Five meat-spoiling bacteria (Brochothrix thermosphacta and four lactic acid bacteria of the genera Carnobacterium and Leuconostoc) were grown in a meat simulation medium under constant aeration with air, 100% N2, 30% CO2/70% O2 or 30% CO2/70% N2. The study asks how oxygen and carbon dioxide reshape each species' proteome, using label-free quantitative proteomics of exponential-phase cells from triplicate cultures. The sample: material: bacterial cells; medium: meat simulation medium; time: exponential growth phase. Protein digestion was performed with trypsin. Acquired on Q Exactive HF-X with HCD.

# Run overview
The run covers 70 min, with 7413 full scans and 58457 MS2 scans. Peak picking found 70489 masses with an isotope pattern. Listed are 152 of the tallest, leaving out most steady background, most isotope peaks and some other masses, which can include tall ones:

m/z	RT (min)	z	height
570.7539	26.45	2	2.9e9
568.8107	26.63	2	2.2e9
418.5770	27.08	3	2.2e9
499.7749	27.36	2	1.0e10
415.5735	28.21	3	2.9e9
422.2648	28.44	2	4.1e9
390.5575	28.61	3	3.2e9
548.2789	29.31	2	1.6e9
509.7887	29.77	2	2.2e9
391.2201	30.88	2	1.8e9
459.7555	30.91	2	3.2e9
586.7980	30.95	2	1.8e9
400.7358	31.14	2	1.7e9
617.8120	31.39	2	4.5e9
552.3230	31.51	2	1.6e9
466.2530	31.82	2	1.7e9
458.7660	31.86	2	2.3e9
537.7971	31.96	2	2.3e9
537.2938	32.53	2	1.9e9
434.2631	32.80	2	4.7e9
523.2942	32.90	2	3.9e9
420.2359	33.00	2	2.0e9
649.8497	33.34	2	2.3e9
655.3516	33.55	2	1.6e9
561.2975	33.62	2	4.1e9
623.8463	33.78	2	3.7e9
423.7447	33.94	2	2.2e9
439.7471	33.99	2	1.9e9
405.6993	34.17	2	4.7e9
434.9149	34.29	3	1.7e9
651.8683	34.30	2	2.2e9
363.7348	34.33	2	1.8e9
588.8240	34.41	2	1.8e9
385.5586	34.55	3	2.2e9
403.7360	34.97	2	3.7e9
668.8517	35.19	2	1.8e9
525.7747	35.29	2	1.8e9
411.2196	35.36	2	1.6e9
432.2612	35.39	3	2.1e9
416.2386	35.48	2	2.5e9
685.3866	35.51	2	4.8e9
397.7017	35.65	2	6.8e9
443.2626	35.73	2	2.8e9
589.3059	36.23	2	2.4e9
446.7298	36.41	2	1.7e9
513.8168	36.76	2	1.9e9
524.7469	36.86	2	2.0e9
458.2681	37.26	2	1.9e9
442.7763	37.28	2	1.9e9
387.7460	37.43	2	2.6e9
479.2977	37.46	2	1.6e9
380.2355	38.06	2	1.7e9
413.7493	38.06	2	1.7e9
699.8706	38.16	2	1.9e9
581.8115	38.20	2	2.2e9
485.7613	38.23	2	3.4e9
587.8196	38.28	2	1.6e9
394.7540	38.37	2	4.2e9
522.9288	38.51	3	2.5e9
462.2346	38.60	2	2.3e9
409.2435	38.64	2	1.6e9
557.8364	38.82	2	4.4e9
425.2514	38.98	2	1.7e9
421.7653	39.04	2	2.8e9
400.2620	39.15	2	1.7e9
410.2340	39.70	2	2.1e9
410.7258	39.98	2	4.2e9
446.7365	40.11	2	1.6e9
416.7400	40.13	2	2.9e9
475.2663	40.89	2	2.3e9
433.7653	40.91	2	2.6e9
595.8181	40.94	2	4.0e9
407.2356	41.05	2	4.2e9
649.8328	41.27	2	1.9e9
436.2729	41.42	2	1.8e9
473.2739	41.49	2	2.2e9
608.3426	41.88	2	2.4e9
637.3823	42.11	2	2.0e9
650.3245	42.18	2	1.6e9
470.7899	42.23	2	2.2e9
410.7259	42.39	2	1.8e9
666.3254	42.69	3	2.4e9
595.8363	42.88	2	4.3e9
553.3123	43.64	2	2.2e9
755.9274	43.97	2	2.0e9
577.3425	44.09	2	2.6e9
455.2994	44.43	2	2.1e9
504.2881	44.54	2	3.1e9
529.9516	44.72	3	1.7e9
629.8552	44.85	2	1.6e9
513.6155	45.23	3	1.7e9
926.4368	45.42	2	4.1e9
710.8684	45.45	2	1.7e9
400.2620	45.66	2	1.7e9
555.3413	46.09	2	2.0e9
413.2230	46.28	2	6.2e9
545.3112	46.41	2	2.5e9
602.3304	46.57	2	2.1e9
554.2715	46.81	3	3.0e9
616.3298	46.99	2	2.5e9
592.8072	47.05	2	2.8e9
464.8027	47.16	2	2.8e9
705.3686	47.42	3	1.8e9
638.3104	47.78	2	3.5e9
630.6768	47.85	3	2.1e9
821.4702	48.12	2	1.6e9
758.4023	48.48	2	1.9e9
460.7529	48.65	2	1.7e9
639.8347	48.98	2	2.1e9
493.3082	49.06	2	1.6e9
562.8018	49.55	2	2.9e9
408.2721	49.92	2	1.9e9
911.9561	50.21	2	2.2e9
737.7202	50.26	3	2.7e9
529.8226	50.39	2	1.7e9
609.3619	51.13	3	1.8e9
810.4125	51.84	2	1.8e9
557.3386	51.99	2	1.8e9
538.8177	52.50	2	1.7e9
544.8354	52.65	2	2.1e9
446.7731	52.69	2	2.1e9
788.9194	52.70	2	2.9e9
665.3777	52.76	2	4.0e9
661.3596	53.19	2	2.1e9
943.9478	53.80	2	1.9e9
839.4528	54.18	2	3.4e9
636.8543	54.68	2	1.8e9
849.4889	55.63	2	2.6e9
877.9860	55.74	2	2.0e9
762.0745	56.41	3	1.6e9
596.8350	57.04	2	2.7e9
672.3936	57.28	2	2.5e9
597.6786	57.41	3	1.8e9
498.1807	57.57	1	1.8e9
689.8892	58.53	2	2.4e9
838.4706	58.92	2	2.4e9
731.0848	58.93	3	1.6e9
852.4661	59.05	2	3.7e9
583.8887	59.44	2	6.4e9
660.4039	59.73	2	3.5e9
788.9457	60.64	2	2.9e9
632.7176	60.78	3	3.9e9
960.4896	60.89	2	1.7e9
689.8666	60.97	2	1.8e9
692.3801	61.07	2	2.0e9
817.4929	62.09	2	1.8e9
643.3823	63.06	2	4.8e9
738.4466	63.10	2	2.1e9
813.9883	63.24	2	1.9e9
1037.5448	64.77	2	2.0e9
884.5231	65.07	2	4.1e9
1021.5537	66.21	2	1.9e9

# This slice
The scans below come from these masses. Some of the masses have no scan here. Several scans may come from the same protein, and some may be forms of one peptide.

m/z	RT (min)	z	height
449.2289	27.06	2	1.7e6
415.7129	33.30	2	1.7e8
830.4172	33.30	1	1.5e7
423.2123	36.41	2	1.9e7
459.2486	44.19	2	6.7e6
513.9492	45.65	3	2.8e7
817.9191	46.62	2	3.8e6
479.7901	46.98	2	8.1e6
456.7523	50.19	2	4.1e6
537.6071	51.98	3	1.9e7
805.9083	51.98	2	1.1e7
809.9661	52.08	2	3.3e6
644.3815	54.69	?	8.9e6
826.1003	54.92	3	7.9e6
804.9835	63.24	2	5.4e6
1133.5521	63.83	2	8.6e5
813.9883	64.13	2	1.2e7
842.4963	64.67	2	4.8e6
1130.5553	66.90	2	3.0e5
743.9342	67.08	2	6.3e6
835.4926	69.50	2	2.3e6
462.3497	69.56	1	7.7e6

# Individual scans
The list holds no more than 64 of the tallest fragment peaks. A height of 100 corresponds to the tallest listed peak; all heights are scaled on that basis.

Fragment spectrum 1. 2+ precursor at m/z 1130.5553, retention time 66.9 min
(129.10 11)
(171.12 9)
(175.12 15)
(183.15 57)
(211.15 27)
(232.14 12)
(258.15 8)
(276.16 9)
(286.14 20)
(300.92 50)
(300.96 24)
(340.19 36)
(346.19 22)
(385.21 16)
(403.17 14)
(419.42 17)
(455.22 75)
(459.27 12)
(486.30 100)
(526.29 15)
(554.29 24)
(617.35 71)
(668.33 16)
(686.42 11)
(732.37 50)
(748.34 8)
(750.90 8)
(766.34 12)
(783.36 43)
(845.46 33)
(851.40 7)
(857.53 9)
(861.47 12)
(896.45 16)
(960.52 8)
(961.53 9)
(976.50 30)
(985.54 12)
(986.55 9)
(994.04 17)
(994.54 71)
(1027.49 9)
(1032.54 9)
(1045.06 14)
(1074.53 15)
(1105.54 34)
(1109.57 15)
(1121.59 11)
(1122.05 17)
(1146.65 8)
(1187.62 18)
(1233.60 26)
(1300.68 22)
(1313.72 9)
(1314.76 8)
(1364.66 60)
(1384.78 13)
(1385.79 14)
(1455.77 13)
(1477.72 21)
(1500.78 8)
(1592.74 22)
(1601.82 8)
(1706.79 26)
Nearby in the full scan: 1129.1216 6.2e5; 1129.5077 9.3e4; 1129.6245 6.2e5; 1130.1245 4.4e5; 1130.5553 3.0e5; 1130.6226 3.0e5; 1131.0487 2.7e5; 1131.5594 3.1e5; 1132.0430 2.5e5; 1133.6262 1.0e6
Top candidate: PIEDVNDIMQEMIDGTINGR
Confidence: 99%
Protein: Alcohol dehydrogenase (adhP, A0A2X0PXZ1)
Peak annotations:
* 175.12 = y1
* 232.14 = y2
* 346.19 = y3
* 459.27 = y4
* 617.35 = y6
* 732.37 = y7
* 845.46 = y8
* 976.50 = y9
* 1105.54 = y10
* 1233.60 = y11
* 1364.66 = y12
* 1477.72 = y13
* 1592.74 = y14
* 1706.79 = y15
* 211.15 = b2
* 340.19 = b3
* 455.22 = b4
* 554.29 = b5
* 668.33 = b6
* 783.36 = b7
* 896.45 = b8
* 1027.49 = b9
* 766.34 = b7-NH3
* 183.15 = a2
* 526.29 = a5
* 1122.05 = parent-NH3^2+
* 286.14 = int(IDG)

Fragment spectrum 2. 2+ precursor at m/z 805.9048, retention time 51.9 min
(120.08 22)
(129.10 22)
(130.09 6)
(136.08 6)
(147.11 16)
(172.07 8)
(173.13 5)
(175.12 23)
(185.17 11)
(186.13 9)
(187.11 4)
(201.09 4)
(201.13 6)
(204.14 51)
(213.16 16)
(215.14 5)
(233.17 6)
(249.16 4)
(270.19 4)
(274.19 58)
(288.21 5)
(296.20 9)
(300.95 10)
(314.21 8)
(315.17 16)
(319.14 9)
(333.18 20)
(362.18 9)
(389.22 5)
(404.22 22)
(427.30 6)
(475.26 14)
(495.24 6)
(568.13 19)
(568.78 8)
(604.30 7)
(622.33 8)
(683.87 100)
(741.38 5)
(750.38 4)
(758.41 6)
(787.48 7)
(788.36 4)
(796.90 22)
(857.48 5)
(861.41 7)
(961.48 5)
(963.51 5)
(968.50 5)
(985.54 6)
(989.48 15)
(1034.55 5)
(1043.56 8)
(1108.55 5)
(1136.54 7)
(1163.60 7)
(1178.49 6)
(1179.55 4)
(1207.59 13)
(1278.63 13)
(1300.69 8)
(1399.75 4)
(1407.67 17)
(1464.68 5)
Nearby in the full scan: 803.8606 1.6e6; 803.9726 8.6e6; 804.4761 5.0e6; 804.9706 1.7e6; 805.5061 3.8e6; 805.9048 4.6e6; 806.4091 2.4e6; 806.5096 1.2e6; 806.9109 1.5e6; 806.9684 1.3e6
Top candidate: EDLREAFQFAAEGK
Confidence: 99%
Protein: Alcohol dehydrogenase (adhP, A0A2X0PXZ1)
Peak annotations:
* 147.11 = y1
* 204.14 = y2
* 333.18 = y3
* 404.22 = y4
* 475.26 = y5
* 622.33 = y6
* 750.38 = y7
* 968.50 = y9
* 683.87 = y12^2+
* 741.38 = y13^2+
* 861.41 = b7
* 989.48 = b8
* 495.24 = b8^2+
* 1136.54 = b9
* 568.78 = b9^2+
* 1207.59 = b10
* 604.30 = b10^2+
* 1278.63 = b11
* 1407.67 = b12
* 1464.68 = b13
* 129.10 = y1-H2O
* 130.09 = y1-NH3
* 186.13 = y2-H2O
* 187.11 = y2-NH3
* 315.17 = y3-H2O
* 961.48 = a8
* 1108.55 = a9
* 796.90 = parent-H2O^2+
* 201.09 = int(EA)
* 120.08 = immonium F

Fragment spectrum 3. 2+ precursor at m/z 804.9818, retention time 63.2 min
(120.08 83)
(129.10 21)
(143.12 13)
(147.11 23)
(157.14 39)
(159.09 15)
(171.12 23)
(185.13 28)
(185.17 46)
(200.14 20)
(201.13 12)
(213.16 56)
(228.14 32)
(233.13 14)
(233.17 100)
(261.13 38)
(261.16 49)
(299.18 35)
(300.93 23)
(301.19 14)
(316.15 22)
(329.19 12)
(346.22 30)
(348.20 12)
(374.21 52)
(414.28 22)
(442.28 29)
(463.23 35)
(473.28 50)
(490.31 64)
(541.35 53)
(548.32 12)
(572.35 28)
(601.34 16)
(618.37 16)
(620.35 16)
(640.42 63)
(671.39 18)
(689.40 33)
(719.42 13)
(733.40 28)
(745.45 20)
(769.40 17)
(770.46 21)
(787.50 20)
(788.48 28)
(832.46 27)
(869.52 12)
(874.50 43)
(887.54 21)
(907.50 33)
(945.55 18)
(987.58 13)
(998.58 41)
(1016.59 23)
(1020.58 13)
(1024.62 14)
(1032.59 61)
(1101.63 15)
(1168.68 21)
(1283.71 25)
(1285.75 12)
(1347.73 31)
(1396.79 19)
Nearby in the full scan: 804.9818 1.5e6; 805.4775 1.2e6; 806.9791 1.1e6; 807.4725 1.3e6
Top candidate: LVLDGIE(-h2o)VVGSLVGTR
Confidence: 20%
Competing matches: LVLDGIEVVGSLVGT(-h2o)R (confidence 10%); LVLDGIEVVGS(-h2o)LVGTR (confidence 5%)
Protein: Alcohol dehydrogenase (adhP, A0A2X0PXZ1), if the peptide is right
Peak annotations under the best match:
* 689.40 = y7
* 887.54 = y9
* 998.58 = y10
* 1168.68 = y12
* 1283.71 = y13
* 1396.79 = y14
* 213.16 = b2
* 671.39 = y7-H2O
* 770.46 = y8-H2O
* 185.17 = a2

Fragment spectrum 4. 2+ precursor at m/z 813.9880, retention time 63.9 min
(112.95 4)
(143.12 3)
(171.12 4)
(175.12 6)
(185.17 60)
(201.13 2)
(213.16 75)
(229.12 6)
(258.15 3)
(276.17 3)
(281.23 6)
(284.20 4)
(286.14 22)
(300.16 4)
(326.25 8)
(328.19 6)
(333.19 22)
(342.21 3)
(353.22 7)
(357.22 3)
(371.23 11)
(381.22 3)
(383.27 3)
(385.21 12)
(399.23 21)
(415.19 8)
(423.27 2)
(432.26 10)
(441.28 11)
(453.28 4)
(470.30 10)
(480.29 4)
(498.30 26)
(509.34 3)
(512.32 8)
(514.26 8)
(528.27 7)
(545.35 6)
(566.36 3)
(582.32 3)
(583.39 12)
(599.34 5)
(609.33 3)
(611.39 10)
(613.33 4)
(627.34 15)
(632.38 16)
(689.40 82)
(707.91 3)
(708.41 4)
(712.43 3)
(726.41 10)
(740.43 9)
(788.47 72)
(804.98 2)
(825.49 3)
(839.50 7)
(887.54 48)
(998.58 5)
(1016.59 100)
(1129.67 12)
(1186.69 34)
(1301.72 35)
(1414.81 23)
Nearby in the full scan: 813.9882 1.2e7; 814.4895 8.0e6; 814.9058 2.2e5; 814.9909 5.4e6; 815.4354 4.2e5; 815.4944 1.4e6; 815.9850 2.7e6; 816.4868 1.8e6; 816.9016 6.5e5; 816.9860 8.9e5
Top candidate: LVLDGIEVVGSLVGTR
Confidence: 99%
Protein: Alcohol dehydrogenase (adhP, A0A2X0PXZ1)
Peak annotations:
* 175.12 = y1
* 276.17 = y2
* 333.19 = y3
* 432.26 = y4
* 545.35 = y5
* 632.38 = y6
* 689.40 = y7
* 788.47 = y8
* 887.54 = y9
* 1016.59 = y10
* 1129.67 = y11
* 1186.69 = y12
* 1301.72 = y13
* 1414.81 = y14
* 707.91 = y14^2+
* 213.16 = b2
* 326.25 = b3
* 441.28 = b4
* 498.30 = b5
* 611.39 = b6
* 740.43 = b7
* 839.50 = b8
* 998.58 = y10-H2O
* 423.27 = b4-H2O
* 480.29 = b5-H2O
* 185.17 = a2
* 470.30 = a5
* 583.39 = a6
* 804.98 = parent-H2O^2+
* 143.12 = int(GI-CO)
* 171.12 = int(GI)
* 201.13 = int(SL)
* 229.12 = int(LD)
* 258.15 = int(GSL)
* 286.14 = int(LDG)
* 300.16 = int(GIE)
* 328.19 = int(VLD)
* 342.21 = int(IEV)
* 357.22 = int(VGSL)
* 371.23 = int(LVGT)
* 385.21 = int(VLDG)
* 399.23 = int(LDGI)
* 415.19 = int(DGIE)
* 708.41 = y14^2+ 13C

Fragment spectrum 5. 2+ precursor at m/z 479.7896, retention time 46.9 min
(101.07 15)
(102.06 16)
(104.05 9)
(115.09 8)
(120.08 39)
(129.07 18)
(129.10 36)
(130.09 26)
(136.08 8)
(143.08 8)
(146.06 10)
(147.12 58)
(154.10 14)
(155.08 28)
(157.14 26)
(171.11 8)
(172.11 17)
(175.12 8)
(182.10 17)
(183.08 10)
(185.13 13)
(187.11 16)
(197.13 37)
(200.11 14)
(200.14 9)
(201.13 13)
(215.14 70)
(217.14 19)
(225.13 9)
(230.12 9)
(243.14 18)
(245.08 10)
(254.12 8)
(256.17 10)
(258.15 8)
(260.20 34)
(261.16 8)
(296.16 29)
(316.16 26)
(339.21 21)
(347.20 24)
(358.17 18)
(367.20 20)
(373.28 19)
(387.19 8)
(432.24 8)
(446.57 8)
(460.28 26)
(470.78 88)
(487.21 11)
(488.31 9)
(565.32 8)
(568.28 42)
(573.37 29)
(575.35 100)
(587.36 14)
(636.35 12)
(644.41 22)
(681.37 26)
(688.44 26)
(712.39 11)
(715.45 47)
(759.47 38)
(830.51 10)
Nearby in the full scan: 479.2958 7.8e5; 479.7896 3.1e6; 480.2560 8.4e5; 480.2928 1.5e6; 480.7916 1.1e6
Top candidate: QAAISDILK
Confidence: 99%
Protein: Aminotransferase (BTBSAS_250014, A0A2X0S2I4)
Peak annotations:
* 147.12 = y1
* 260.20 = y2
* 373.28 = y3
* 488.31 = y4
* 575.35 = y5
* 688.44 = y6
* 759.47 = y7
* 830.51 = y8
* 200.11 = b2
* 129.10 = y1-H2O
* 130.09 = y1-NH3
* 182.10 = b2-H2O
* 183.08 = b2-NH3
* 254.12 = b3-NH3
* 367.20 = b4-NH3
* 568.28 = b6-H2O
* 681.37 = b7-H2O
* 101.07 = a1
* 172.11 = a2
* 470.78 = parent-H2O^2+
* 115.09 = int(AA-CO)
* 143.08 = int(AA)
* 157.14 = int(AI-CO)
* 185.13 = int(AI)
* 201.13 = int(IS)
* 256.17 = int(AAI)
* 316.16 = int(ISD)
* 387.19 = int(AISD)
Probably mixed in: EIAALLAEK/2 at m/z 479.29, with b2 243.14, y3 347.20, y4 460.28, y5 573.37, y6 644.41, y7 715.45

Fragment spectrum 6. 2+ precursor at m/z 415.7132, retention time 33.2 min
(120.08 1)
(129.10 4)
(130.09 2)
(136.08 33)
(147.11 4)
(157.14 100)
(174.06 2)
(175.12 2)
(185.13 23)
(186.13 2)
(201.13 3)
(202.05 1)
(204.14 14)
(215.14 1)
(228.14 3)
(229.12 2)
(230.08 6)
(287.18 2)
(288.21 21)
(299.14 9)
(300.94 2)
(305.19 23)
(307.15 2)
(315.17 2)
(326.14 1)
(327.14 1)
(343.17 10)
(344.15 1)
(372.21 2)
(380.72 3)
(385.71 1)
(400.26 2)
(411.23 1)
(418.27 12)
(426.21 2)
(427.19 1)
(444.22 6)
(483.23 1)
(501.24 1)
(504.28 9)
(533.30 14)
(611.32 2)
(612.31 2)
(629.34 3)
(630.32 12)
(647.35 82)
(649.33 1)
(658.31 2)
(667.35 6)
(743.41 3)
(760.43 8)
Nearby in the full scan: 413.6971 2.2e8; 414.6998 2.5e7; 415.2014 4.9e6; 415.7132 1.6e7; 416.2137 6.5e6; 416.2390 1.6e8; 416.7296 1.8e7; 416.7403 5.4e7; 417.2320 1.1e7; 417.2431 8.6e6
Top candidate: YYVGSNK
Confidence: 99%
Protein: DUF5011 domain-containing protein (MX635_10935, A0AAW8RFF1, Carnobacterium divergens)
Peak annotations:
* 147.11 = y1
* 504.28 = y5
* 667.35 = y6
* 327.14 = b2
* 426.21 = b3
* 483.23 = b4
* 129.10 = y1-H2O
* 130.09 = y1-NH3
* 649.33 = y6-H2O
* 299.14 = a2
* 136.08 = immonium Y
Probably mixed in: ALNDLTGK/2 at m/z 416.24, with b2 185.13, y2 204.14, y3 305.19, y4 418.27, y5 533.30, y6 647.35, y7 760.43

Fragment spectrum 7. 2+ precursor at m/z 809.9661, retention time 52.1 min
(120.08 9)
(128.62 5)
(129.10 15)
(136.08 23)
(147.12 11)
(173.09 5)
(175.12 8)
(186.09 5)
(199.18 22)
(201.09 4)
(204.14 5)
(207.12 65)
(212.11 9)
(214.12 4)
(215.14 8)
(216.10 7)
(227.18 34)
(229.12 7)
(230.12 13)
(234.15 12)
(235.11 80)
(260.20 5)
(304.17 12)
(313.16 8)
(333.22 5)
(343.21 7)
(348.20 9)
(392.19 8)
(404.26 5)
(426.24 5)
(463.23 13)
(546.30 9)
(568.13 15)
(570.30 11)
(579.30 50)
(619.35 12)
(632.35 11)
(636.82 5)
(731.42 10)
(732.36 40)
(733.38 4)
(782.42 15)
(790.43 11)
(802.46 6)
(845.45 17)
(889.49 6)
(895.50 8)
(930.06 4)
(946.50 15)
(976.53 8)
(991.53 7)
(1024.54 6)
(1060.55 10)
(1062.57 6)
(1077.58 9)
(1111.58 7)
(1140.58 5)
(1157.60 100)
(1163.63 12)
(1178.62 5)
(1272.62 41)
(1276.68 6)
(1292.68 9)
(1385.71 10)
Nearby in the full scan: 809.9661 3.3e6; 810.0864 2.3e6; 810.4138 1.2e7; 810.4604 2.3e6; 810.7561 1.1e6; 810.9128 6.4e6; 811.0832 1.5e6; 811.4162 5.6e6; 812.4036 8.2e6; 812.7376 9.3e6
Top candidate: ILVNTTSVGNDMIIK picked at isotope +1
Confidence: 90%
Peak annotations:
* 147.12 = y1
* 260.20 = y2
* 619.35 = y5
* 790.43 = y7
* 889.49 = y8
* 976.53 = y9
* 1077.58 = y10
* 1178.62 = y11
* 1292.68 = y12
* 227.18 = b2
* 129.10 = y1-H2O
* 1060.55 = y10-NH3
* 199.18 = a2
Probably mixed in: AYIDPNTLGELEER/2 at m/z 810.41, with y1 175.12, b2 235.11, y2 304.17, b3 348.20, b4 463.23, y4 546.30, y6 732.36, y7 845.45, y8 946.50, y10 1157.60, y11 1272.62, y12 1385.71

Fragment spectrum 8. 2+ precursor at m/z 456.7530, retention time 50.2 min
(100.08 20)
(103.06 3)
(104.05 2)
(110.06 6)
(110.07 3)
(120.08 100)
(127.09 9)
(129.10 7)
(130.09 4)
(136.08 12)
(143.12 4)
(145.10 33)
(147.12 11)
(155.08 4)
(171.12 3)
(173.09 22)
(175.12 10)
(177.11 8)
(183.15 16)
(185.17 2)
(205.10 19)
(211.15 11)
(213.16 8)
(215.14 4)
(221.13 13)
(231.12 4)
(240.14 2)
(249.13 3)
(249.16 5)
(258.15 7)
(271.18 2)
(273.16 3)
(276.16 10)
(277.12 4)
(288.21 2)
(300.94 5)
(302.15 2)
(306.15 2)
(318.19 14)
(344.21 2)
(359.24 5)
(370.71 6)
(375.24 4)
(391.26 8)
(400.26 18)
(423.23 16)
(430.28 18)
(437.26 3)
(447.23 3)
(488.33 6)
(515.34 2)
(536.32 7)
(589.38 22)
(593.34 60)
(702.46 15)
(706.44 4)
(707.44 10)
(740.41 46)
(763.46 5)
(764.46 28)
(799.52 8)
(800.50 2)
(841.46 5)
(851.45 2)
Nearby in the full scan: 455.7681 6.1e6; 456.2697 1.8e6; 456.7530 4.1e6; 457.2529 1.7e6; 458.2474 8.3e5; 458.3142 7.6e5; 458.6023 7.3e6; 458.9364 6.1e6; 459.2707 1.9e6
Top candidate: ATFGLFEK
Confidence: 99%
Protein: Farnesyl diphosphate synthase (CNY62_09560, A0A1D2JWQ9)
Peak annotations:
* 147.12 = y1
* 276.16 = y2
* 423.23 = y3
* 536.32 = y4
* 593.34 = y5
* 740.41 = y6
* 370.71 = y6^2+
* 841.46 = y7
* 173.09 = b2
* 129.10 = y1-H2O
* 130.09 = y1-NH3
* 258.15 = y2-H2O
* 155.08 = b2-H2O
* 302.15 = b3-H2O
* 145.10 = a2
* 306.15 = int(TFG)
* 318.19 = int(FGL)
* 447.23 = int(GLFE)
* 120.08 = immonium F

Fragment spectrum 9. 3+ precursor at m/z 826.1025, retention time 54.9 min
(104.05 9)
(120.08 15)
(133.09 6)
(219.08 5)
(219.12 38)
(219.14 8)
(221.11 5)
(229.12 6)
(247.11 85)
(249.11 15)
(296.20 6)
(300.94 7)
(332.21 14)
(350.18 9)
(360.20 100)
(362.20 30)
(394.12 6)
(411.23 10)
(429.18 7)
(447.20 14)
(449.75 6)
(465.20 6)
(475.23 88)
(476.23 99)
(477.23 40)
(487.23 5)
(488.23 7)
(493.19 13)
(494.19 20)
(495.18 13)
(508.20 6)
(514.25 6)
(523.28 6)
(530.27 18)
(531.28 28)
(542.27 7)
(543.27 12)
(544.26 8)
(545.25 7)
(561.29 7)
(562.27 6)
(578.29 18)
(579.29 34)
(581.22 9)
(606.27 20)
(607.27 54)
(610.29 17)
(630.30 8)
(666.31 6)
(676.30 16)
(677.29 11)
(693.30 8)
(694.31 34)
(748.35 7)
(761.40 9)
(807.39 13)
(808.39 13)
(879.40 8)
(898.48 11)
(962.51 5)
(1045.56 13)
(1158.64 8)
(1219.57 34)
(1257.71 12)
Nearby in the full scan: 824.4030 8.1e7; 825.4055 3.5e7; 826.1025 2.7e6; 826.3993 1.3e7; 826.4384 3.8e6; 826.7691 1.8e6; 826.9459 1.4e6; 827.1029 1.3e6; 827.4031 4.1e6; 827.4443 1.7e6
Top candidate: RLQNETGVFLVPGSVMGC(cam)EGGLR
Confidence: 90%
Protein: Aminotransferase (BTBSAS_250014, A0A2X0S2I4)
Peak annotations:
* 748.35 = y7
* 879.40 = y8
* 1219.57 = y12
* 610.29 = y12^2+
* 898.48 = b8
* 449.75 = b8^2+
* 1045.56 = b9
* 523.28 = b9^2+
* 1158.64 = b10
* 1257.71 = b11
* 104.05 = immonium M
* 120.08 = immonium F

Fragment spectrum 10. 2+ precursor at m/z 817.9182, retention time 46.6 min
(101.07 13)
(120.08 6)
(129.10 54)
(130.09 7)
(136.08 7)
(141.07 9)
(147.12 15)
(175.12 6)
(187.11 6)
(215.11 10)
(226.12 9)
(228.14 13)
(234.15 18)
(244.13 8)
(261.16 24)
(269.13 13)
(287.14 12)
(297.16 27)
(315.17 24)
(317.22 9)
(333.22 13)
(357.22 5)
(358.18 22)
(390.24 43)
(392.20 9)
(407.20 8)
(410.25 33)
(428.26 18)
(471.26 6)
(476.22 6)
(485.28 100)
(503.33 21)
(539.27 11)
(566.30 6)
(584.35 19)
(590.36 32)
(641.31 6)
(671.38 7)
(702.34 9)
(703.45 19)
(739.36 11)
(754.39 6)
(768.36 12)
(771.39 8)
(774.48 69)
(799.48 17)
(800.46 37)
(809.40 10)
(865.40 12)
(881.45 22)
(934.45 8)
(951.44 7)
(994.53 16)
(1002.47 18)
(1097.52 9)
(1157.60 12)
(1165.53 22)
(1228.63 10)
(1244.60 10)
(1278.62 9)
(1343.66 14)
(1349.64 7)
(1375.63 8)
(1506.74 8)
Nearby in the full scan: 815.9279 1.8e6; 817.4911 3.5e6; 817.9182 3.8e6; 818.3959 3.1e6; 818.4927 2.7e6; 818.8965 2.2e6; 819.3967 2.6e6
Top candidate: KYDAYILSDEVYR
Confidence: 90%
Protein: Aminotransferase (BTBSAS_250014, A0A2X0S2I4)
Peak annotations:
* 175.12 = y1
* 566.30 = y4
* 768.36 = y6
* 881.45 = y7
* 994.53 = y8
* 1157.60 = y9
* 1228.63 = y10
* 1343.66 = y11
* 1506.74 = y12
* 407.20 = b3
* 641.31 = b5
* 754.39 = b6
* 136.08 = immonium Y
Probably mixed in: GTQALYHYYFMNK/2 at m/z 818.40, with y1 147.12, y2 261.16, b3 287.14, b4 358.18, y3 392.20, y4 539.27, y5 702.34, b7 771.39, y6 865.40, y7 1002.47, b9 1097.52, y8 1165.53, b10 1244.60, y9 1278.62, b11 1375.63

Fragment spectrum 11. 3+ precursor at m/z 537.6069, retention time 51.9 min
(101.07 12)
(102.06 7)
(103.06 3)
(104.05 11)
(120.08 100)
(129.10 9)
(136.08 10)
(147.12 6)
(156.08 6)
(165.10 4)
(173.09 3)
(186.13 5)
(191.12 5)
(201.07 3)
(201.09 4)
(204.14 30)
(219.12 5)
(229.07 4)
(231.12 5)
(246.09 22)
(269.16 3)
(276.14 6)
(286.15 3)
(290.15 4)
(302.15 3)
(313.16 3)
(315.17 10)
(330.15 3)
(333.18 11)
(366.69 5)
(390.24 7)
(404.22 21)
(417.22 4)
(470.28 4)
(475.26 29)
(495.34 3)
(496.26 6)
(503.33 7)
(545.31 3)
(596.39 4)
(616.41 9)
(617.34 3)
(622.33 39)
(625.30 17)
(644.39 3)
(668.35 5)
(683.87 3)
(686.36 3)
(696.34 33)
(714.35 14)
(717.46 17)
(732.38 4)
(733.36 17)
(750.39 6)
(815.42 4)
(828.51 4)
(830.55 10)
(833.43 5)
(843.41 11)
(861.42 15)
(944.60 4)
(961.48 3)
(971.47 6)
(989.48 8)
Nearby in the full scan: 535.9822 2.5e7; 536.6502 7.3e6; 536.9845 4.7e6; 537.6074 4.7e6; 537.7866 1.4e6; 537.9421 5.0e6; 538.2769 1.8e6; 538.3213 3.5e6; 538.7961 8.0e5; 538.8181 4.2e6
The same neutral mass as scan 2, at another charge and at about the same time. Recurring here: that scan's y1, y2, y3, y4, y5, y6, y7 and y12^2+.
Top candidate: EDLREAFQFAAEGK
Confidence: 99%
Protein: Alcohol dehydrogenase (adhP, A0A2X0PXZ1)
Peak annotations:
* 147.12 = y1
* 204.14 = y2
* 333.18 = y3
* 404.22 = y4
* 475.26 = y5
* 622.33 = y6
* 750.39 = y7
* 683.87 = y12^2+
* 714.35 = b6
* 861.42 = b7
* 989.48 = b8
* 129.10 = y1-H2O
* 186.13 = y2-H2O
* 315.17 = y3-H2O
* 732.38 = y7-H2O
* 733.36 = y7-NH3
* 366.69 = y7-H2O^2+
* 496.26 = b4-H2O
* 625.30 = b5-H2O
* 313.16 = b5-H2O^2+
* 696.34 = b6-H2O
* 843.41 = b7-H2O
* 971.47 = b8-H2O
* 102.06 = a1
* 686.36 = a6
* 833.43 = a7
* 961.48 = a8
* 173.09 = int(EA-CO)
* 191.12 = int(AF-CO)
* 201.09 = int(EA)
* 219.12 = int(AF)
* 276.14 = int(FQ)
* 286.15 = int(RE)
* 290.15 = int(FAA)
* 470.28 = int(LREA)
* 101.07 = immonium Q
* 120.08 = immonium F
Probably mixed in: MNITIISVGK/2 at m/z 538.32, with b2 246.09, y4 390.24, y5 503.33, y6 616.41, y7 717.46, y8 830.55, y9 944.60

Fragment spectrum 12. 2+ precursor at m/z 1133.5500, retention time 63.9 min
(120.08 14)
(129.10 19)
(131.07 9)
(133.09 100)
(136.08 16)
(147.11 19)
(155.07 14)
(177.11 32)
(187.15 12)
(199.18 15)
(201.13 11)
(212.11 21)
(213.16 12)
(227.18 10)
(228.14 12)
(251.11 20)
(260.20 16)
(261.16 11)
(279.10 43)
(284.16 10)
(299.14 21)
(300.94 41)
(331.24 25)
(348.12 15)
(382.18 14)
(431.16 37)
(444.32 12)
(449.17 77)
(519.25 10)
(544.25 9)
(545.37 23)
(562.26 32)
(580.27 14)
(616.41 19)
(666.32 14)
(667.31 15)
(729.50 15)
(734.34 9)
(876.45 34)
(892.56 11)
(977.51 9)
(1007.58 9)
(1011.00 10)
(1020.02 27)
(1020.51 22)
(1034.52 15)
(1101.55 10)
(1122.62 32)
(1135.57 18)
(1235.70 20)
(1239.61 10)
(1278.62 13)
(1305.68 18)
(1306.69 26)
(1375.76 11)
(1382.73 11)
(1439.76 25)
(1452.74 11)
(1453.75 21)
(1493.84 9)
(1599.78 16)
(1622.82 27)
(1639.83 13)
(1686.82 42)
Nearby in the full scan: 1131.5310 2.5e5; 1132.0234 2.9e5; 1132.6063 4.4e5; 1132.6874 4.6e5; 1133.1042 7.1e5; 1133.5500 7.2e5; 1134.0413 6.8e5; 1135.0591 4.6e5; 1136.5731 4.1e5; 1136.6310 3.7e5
Top candidate: DYSTISC(cam)GM(ox)IDDYLATLALK
Confidence: 99%
Protein: Aminotransferase (BTBSAS_250014, A0A2X0S2I4)
Peak annotations:
* 147.11 = y1
* 260.20 = y2
* 331.24 = y3
* 444.32 = y4
* 545.37 = y5
* 616.41 = y6
* 729.50 = y7
* 892.56 = y8
* 1007.58 = y9
* 1122.62 = y10
* 1235.70 = y11
* 1382.73 = y12
* 1439.76 = y13
* 1599.78 = y14
* 1686.82 = y15
* 279.10 = b2
* 580.27 = b5
* 667.31 = b6
* 129.10 = y1-H2O
* 1375.76 = y13-CH4SO
* 348.12 = b3-H2O
* 449.17 = b4-H2O
* 562.26 = b5-H2O
* 251.11 = a2
* 1101.55 = parent-CH4SO^2+
* 136.08 = immonium Y

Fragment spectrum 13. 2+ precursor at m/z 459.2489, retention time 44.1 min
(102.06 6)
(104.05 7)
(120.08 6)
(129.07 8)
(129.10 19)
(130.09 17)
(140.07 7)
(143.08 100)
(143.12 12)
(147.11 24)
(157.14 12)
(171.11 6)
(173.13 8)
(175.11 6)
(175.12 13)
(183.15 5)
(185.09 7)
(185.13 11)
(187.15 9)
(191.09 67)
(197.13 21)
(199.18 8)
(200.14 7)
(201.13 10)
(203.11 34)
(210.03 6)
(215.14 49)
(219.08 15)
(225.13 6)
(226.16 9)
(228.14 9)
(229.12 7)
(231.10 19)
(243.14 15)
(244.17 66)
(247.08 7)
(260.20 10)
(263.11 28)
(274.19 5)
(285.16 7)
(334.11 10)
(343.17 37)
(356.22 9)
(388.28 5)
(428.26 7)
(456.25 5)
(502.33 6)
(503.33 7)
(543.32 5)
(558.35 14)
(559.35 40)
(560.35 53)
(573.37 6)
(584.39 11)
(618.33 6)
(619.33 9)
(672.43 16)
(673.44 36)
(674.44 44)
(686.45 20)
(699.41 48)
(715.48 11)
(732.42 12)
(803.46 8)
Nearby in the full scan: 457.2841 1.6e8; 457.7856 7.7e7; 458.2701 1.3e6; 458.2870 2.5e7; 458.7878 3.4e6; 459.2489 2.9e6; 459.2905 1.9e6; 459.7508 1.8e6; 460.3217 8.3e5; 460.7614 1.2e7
Top candidate: SMDLNIPK
Confidence: 90%
Protein: Alcohol dehydrogenase (adhP, A0A2X0PXZ1)
Peak annotations:
* 147.11 = y1
* 244.17 = y2
* 584.39 = y5
* 699.41 = y6
* 219.08 = b2
* 334.11 = b3
* 129.10 = y1-H2O
* 130.09 = y1-NH3
* 226.16 = y2-H2O
* 191.09 = a2
* 343.17 = int(DLN)
* 456.25 = int(DLNI)
* 104.05 = immonium M

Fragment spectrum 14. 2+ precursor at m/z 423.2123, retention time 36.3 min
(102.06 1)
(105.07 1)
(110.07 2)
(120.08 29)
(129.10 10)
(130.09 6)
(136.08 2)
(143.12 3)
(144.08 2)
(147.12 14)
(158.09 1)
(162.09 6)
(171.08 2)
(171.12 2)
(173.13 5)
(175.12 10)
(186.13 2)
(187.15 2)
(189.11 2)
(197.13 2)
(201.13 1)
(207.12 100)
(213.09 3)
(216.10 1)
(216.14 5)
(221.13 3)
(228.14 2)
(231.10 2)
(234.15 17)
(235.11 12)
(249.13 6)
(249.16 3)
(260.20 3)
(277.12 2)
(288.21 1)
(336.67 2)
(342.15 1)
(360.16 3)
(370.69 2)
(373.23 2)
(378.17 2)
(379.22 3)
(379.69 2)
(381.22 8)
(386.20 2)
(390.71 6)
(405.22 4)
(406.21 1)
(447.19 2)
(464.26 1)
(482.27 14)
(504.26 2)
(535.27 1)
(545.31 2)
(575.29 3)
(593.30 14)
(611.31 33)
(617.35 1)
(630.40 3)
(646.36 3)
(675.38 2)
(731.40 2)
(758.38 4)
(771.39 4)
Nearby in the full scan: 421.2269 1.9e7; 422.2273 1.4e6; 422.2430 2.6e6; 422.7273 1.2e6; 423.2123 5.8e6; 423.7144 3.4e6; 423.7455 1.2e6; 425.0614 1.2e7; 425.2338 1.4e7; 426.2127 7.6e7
Top candidate: SFETFSK
Confidence: 99%
Protein: Farnesyl diphosphate synthase (CNY62_09560, A0A1D2JWQ9)
Peak annotations:
* 147.12 = y1
* 234.15 = y2
* 381.22 = y3
* 482.27 = y4
* 611.31 = y5
* 758.38 = y6
* 379.69 = y6^2+
* 235.11 = b2
* 129.10 = y1-H2O
* 130.09 = y1-NH3
* 216.14 = y2-H2O
* 464.26 = y4-H2O
* 593.30 = y5-H2O
* 370.69 = y6-H2O^2+
* 447.19 = b4-H2O
* 207.12 = a2
* 213.09 = int(ET-H2O)
* 221.13 = int(TF-CO)
* 231.10 = int(ET)
* 249.13 = int(TF)
* 277.12 = int(FE)
* 360.16 = int(FET-H2O)
* 378.17 = int(FET)
* 102.06 = immonium E
* 120.08 = immonium F

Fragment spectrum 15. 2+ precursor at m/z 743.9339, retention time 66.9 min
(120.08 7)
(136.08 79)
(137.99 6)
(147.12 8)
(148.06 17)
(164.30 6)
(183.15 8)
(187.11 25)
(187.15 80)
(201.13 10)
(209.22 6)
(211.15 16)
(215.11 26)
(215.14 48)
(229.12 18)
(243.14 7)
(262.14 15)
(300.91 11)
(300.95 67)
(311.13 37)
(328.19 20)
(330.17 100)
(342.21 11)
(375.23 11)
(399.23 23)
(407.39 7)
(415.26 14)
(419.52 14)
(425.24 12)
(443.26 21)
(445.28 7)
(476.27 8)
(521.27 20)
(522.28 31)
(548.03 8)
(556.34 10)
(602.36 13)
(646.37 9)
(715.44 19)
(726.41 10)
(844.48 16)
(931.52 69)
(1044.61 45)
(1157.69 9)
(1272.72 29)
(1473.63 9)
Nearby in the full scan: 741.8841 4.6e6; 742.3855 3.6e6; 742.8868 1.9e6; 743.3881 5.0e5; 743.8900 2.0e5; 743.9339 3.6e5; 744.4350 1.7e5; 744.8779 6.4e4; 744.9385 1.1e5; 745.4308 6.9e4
Top candidate: TLDLLSELNILDK
Confidence: 99%
Protein: Transcriptional regulator for iron transport and metabolism (fur, A0A1D2LIJ0)
Peak annotations:
* 147.12 = y1
* 262.14 = y2
* 375.23 = y3
* 602.36 = y5
* 715.44 = y6
* 844.48 = y7
* 931.52 = y8
* 1044.61 = y9
* 1157.69 = y10
* 1272.72 = y11
* 215.14 = b2
* 330.17 = b3
* 443.26 = b4
* 556.34 = b5
* 425.24 = b4-H2O
* 187.15 = a2
* 415.26 = a4
* 201.13 = int(LS)
* 229.12 = int(LD)
* 243.14 = int(EL)
* 342.21 = int(LDL)

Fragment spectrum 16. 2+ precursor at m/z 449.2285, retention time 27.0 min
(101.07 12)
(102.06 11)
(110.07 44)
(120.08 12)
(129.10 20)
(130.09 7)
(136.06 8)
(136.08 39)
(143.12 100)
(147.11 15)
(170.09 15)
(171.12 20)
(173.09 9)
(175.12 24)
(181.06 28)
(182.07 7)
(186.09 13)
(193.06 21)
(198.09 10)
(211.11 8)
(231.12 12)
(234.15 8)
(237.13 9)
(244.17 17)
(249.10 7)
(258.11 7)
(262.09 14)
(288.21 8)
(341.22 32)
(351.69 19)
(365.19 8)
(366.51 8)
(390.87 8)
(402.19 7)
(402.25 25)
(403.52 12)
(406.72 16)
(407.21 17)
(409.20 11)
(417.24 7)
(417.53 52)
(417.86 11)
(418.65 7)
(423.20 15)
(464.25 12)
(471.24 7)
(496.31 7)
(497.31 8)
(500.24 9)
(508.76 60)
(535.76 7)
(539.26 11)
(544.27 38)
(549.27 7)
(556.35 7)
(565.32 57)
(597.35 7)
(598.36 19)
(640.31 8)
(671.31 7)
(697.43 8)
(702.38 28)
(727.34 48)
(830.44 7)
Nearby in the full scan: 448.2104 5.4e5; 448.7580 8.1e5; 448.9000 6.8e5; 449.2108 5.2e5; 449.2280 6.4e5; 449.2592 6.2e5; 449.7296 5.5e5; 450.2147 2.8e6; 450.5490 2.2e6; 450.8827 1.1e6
Top candidate: GISTSSMSK
Confidence: 99%
Protein: Aminotransferase (BTBSAS_250014, A0A2X0S2I4)
Peak annotations:
* 147.11 = y1
* 234.15 = y2
* 365.19 = y3
* 539.26 = y5
* 640.31 = y6
* 727.34 = y7
* 171.12 = b2
* 129.10 = y1-H2O
* 130.09 = y1-NH3
* 143.12 = a2
Probably mixed in: NM(ox)AGEQHYNLR/3 at m/z 450.21, with y1 175.12, b2 262.09, y2 288.21, y3 402.25, y4 565.32, y5 702.38, y6 830.44

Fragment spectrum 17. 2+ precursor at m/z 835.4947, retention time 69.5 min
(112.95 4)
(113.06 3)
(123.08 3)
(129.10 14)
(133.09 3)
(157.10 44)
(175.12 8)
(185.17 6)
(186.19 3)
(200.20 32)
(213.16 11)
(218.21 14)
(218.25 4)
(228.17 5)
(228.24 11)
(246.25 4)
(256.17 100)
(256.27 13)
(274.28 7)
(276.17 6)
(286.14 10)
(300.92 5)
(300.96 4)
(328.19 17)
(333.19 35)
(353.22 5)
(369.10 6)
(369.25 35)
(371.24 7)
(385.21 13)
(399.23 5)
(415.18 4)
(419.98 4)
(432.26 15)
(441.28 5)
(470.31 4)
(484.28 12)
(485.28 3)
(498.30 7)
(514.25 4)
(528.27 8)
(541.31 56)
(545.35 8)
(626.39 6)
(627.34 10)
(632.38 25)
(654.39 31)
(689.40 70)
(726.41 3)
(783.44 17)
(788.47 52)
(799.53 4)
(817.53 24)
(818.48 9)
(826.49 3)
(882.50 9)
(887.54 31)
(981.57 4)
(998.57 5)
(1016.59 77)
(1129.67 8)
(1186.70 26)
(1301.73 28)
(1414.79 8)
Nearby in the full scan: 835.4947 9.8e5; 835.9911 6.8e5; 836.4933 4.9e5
Relative to scan 4, the neutral mass is about 43.01 Da heavier. The peaks in common include that scan's y7, y8, y9, y10, y11, y12, y13 and y14. Shifted by that mass: scan 4's b2 to 256.17, b3 to 369.25, b4 to 484.28, b5 to 541.31, b6 to 654.39.
Top candidate: (carb)-LVLDGIEVVGSLVGTR
Confidence: 90%
Protein: Alcohol dehydrogenase (adhP, A0A2X0PXZ1)
Peak annotations:
* 175.12 = y1
* 276.17 = y2
* 333.19 = y3
* 432.26 = y4
* 545.35 = y5
* 632.38 = y6
* 689.40 = y7
* 788.47 = y8
* 887.54 = y9
* 1016.59 = y10
* 1129.67 = y11
* 1186.70 = y12
* 1301.73 = y13
* 1414.79 = y14
* 157.10 = b1
* 256.17 = b2
* 369.25 = b3
* 484.28 = b4
* 541.31 = b5
* 654.39 = b6
* 783.44 = b7
* 882.50 = b8
* 981.57 = b9
* 998.57 = y10-H2O
* 129.10 = a1
* 228.17 = a2
* 626.39 = a6
* 826.49 = parent-H2O^2+
* 185.17 = int(VL-CO)
* 213.16 = int(VL)
* 286.14 = int(LDG)
* 328.19 = int(VLD)
* 371.24 = int(LVGT)
* 385.21 = int(VLDG)
* 399.23 = int(LDGI)
* 441.28 = int(IEVV)

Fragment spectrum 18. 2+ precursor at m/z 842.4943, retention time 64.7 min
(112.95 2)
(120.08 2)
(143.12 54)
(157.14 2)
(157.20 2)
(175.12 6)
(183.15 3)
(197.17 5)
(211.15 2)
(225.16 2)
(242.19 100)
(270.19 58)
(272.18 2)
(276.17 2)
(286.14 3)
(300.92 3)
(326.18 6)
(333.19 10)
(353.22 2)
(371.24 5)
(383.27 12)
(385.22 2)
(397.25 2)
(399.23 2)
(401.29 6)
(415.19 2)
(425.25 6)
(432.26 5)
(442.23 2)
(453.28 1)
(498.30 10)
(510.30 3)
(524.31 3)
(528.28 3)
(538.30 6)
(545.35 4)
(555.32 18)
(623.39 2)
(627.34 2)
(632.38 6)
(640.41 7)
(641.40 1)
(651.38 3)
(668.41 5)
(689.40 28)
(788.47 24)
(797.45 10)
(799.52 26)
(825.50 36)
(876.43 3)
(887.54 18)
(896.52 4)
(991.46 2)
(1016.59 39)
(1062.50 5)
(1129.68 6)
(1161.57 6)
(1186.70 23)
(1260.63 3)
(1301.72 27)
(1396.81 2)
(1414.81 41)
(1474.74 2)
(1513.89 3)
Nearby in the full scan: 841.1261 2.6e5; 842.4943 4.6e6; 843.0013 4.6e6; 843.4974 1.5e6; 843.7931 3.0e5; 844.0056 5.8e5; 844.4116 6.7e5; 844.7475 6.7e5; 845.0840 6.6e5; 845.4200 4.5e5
Against scan 4, the neutral mass is about 57.01 Da heavier. The peaks in common include scan 4's y7, y8, y9, y10, y11, y12, y13 and y14. Shifted by that mass: scan 4's b3 to 383.27, b4 to 498.30, b5 to 555.32, b6 to 668.41, b7 to 797.45.
Top candidate: (cam)-LVLDGIEVVGSLVGTR
Confidence: 65%
Protein: Alcohol dehydrogenase (adhP, A0A2X0PXZ1), if the peptide is right
Peak annotations:
* 175.12 = y1
* 276.17 = y2
* 333.19 = y3
* 432.26 = y4
* 545.35 = y5
* 632.38 = y6
* 689.40 = y7
* 788.47 = y8
* 887.54 = y9
* 1016.59 = y10
* 1129.68 = y11
* 1186.70 = y12
* 1301.72 = y13
* 1414.81 = y14
* 1513.89 = y15
* 270.19 = b2
* 383.27 = b3
* 498.30 = b4
* 555.32 = b5
* 668.41 = b6
* 797.45 = b7
* 896.52 = b8
* 1396.81 = y14-H2O
* 143.12 = a1
* 242.19 = a2
* 640.41 = a6
* 286.14 = int(LDG)
* 371.24 = int(LVGT)
* 385.22 = int(VLDG)
* 399.23 = int(LDGI)
* 415.19 = int(DGIE)

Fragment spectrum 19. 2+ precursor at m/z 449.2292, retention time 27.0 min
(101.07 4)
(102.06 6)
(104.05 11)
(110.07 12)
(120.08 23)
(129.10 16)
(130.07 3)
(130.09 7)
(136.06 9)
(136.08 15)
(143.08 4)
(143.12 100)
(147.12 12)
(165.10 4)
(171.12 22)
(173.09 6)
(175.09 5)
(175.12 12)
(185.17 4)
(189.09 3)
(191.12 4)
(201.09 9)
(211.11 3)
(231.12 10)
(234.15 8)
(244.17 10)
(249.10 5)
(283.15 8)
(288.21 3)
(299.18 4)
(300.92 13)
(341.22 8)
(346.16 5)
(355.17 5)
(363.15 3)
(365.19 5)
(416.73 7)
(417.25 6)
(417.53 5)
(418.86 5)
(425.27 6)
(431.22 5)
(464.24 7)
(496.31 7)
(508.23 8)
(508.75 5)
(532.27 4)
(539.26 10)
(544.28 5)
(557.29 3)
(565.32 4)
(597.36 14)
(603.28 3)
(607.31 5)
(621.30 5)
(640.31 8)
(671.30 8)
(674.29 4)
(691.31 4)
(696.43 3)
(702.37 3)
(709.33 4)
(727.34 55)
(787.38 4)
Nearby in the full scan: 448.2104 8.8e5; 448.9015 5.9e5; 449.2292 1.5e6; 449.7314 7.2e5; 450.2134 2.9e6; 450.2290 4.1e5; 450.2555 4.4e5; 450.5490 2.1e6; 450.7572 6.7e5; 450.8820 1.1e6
Same precursor as scan 16 and at about the same time. The peaks in common include scan 16's b2, y1, y2, y3, y5, y6 and y7.
Top candidate: GISTSSMSK
Confidence: 99%
Protein: Aminotransferase (BTBSAS_250014, A0A2X0S2I4)
Peak annotations:
* 147.12 = y1
* 234.15 = y2
* 365.19 = y3
* 539.26 = y5
* 640.31 = y6
* 727.34 = y7
* 171.12 = b2
* 129.10 = y1-H2O
* 130.09 = y1-NH3
* 709.33 = y7-H2O
* 355.17 = y7-H2O^2+
* 143.12 = a2
* 189.09 = int(ST)
* 104.05 = immonium M

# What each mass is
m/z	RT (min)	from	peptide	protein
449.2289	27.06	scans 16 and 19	GISTSSMSK	Aminotransferase (A0A2X0S2I4)
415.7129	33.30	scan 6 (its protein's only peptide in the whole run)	YYVGSNK	DUF5011 domain-containing protein (A0AAW8RFF1) (rests on one peptide)
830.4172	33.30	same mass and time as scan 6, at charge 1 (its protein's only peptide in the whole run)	YYVGSNK	DUF5011 domain-containing protein (A0AAW8RFF1) (rests on one peptide)
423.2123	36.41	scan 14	SFETFSK	Farnesyl diphosphate synthase (A0A1D2JWQ9)
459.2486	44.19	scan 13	SMDLNIPK	adhP
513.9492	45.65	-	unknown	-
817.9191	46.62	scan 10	KYDAYILSDEVYR	Aminotransferase (A0A2X0S2I4)
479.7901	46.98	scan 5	QAAISDILK	Aminotransferase (A0A2X0S2I4)
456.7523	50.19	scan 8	ATFGLFEK	Farnesyl diphosphate synthase (A0A1D2JWQ9)
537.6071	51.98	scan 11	EDLREAFQFAAEGK	adhP
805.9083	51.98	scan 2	EDLREAFQFAAEGK	adhP
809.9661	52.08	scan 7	ILVNTTSVGNDMIIK picked at isotope +1	-
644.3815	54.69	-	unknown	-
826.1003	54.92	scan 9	RLQNETGVFLVPGSVMGC(cam)EGGLR	Aminotransferase (A0A2X0S2I4)
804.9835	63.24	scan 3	LVLDGIE(-h2o)VVGSLVGTR (only a guess)	adhP, if the peptide is right
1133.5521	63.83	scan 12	DYSTISC(cam)GM(ox)IDDYLATLALK	Aminotransferase (A0A2X0S2I4)
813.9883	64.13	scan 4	LVLDGIEVVGSLVGTR	adhP
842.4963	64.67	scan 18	(cam)-LVLDGIEVVGSLVGTR (uncertain)	adhP, if the peptide is right
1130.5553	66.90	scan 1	PIEDVNDIMQEMIDGTINGR	adhP
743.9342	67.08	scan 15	TLDLLSELNILDK	fur
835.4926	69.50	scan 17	(carb)-LVLDGIEVVGSLVGTR	adhP
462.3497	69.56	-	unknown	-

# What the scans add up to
- Scans 1, 2, 4, 11, 13 and 17: 4 peptides of Alcohol dehydrogenase (adhP, A0A2X0PXZ1). These scans cover residues 266-303 and 312-331 of its 338 residues. Scans 3 and 18 may belong here too.
- Scans 5, 9, 10, 12, 16 and 19: 5 peptides of Aminotransferase (BTBSAS_250014, A0A2X0S2I4). These scans cover residues 44-52, 183-195, 215-223, 250-269 and 326-348 of its 373 residues.
- Scans 8 and 14: 2 peptides of Farnesyl diphosphate synthase (CNY62_09560, A0A1D2JWQ9). These scans cover residues 2-8 and 54-61 of its 293 residues.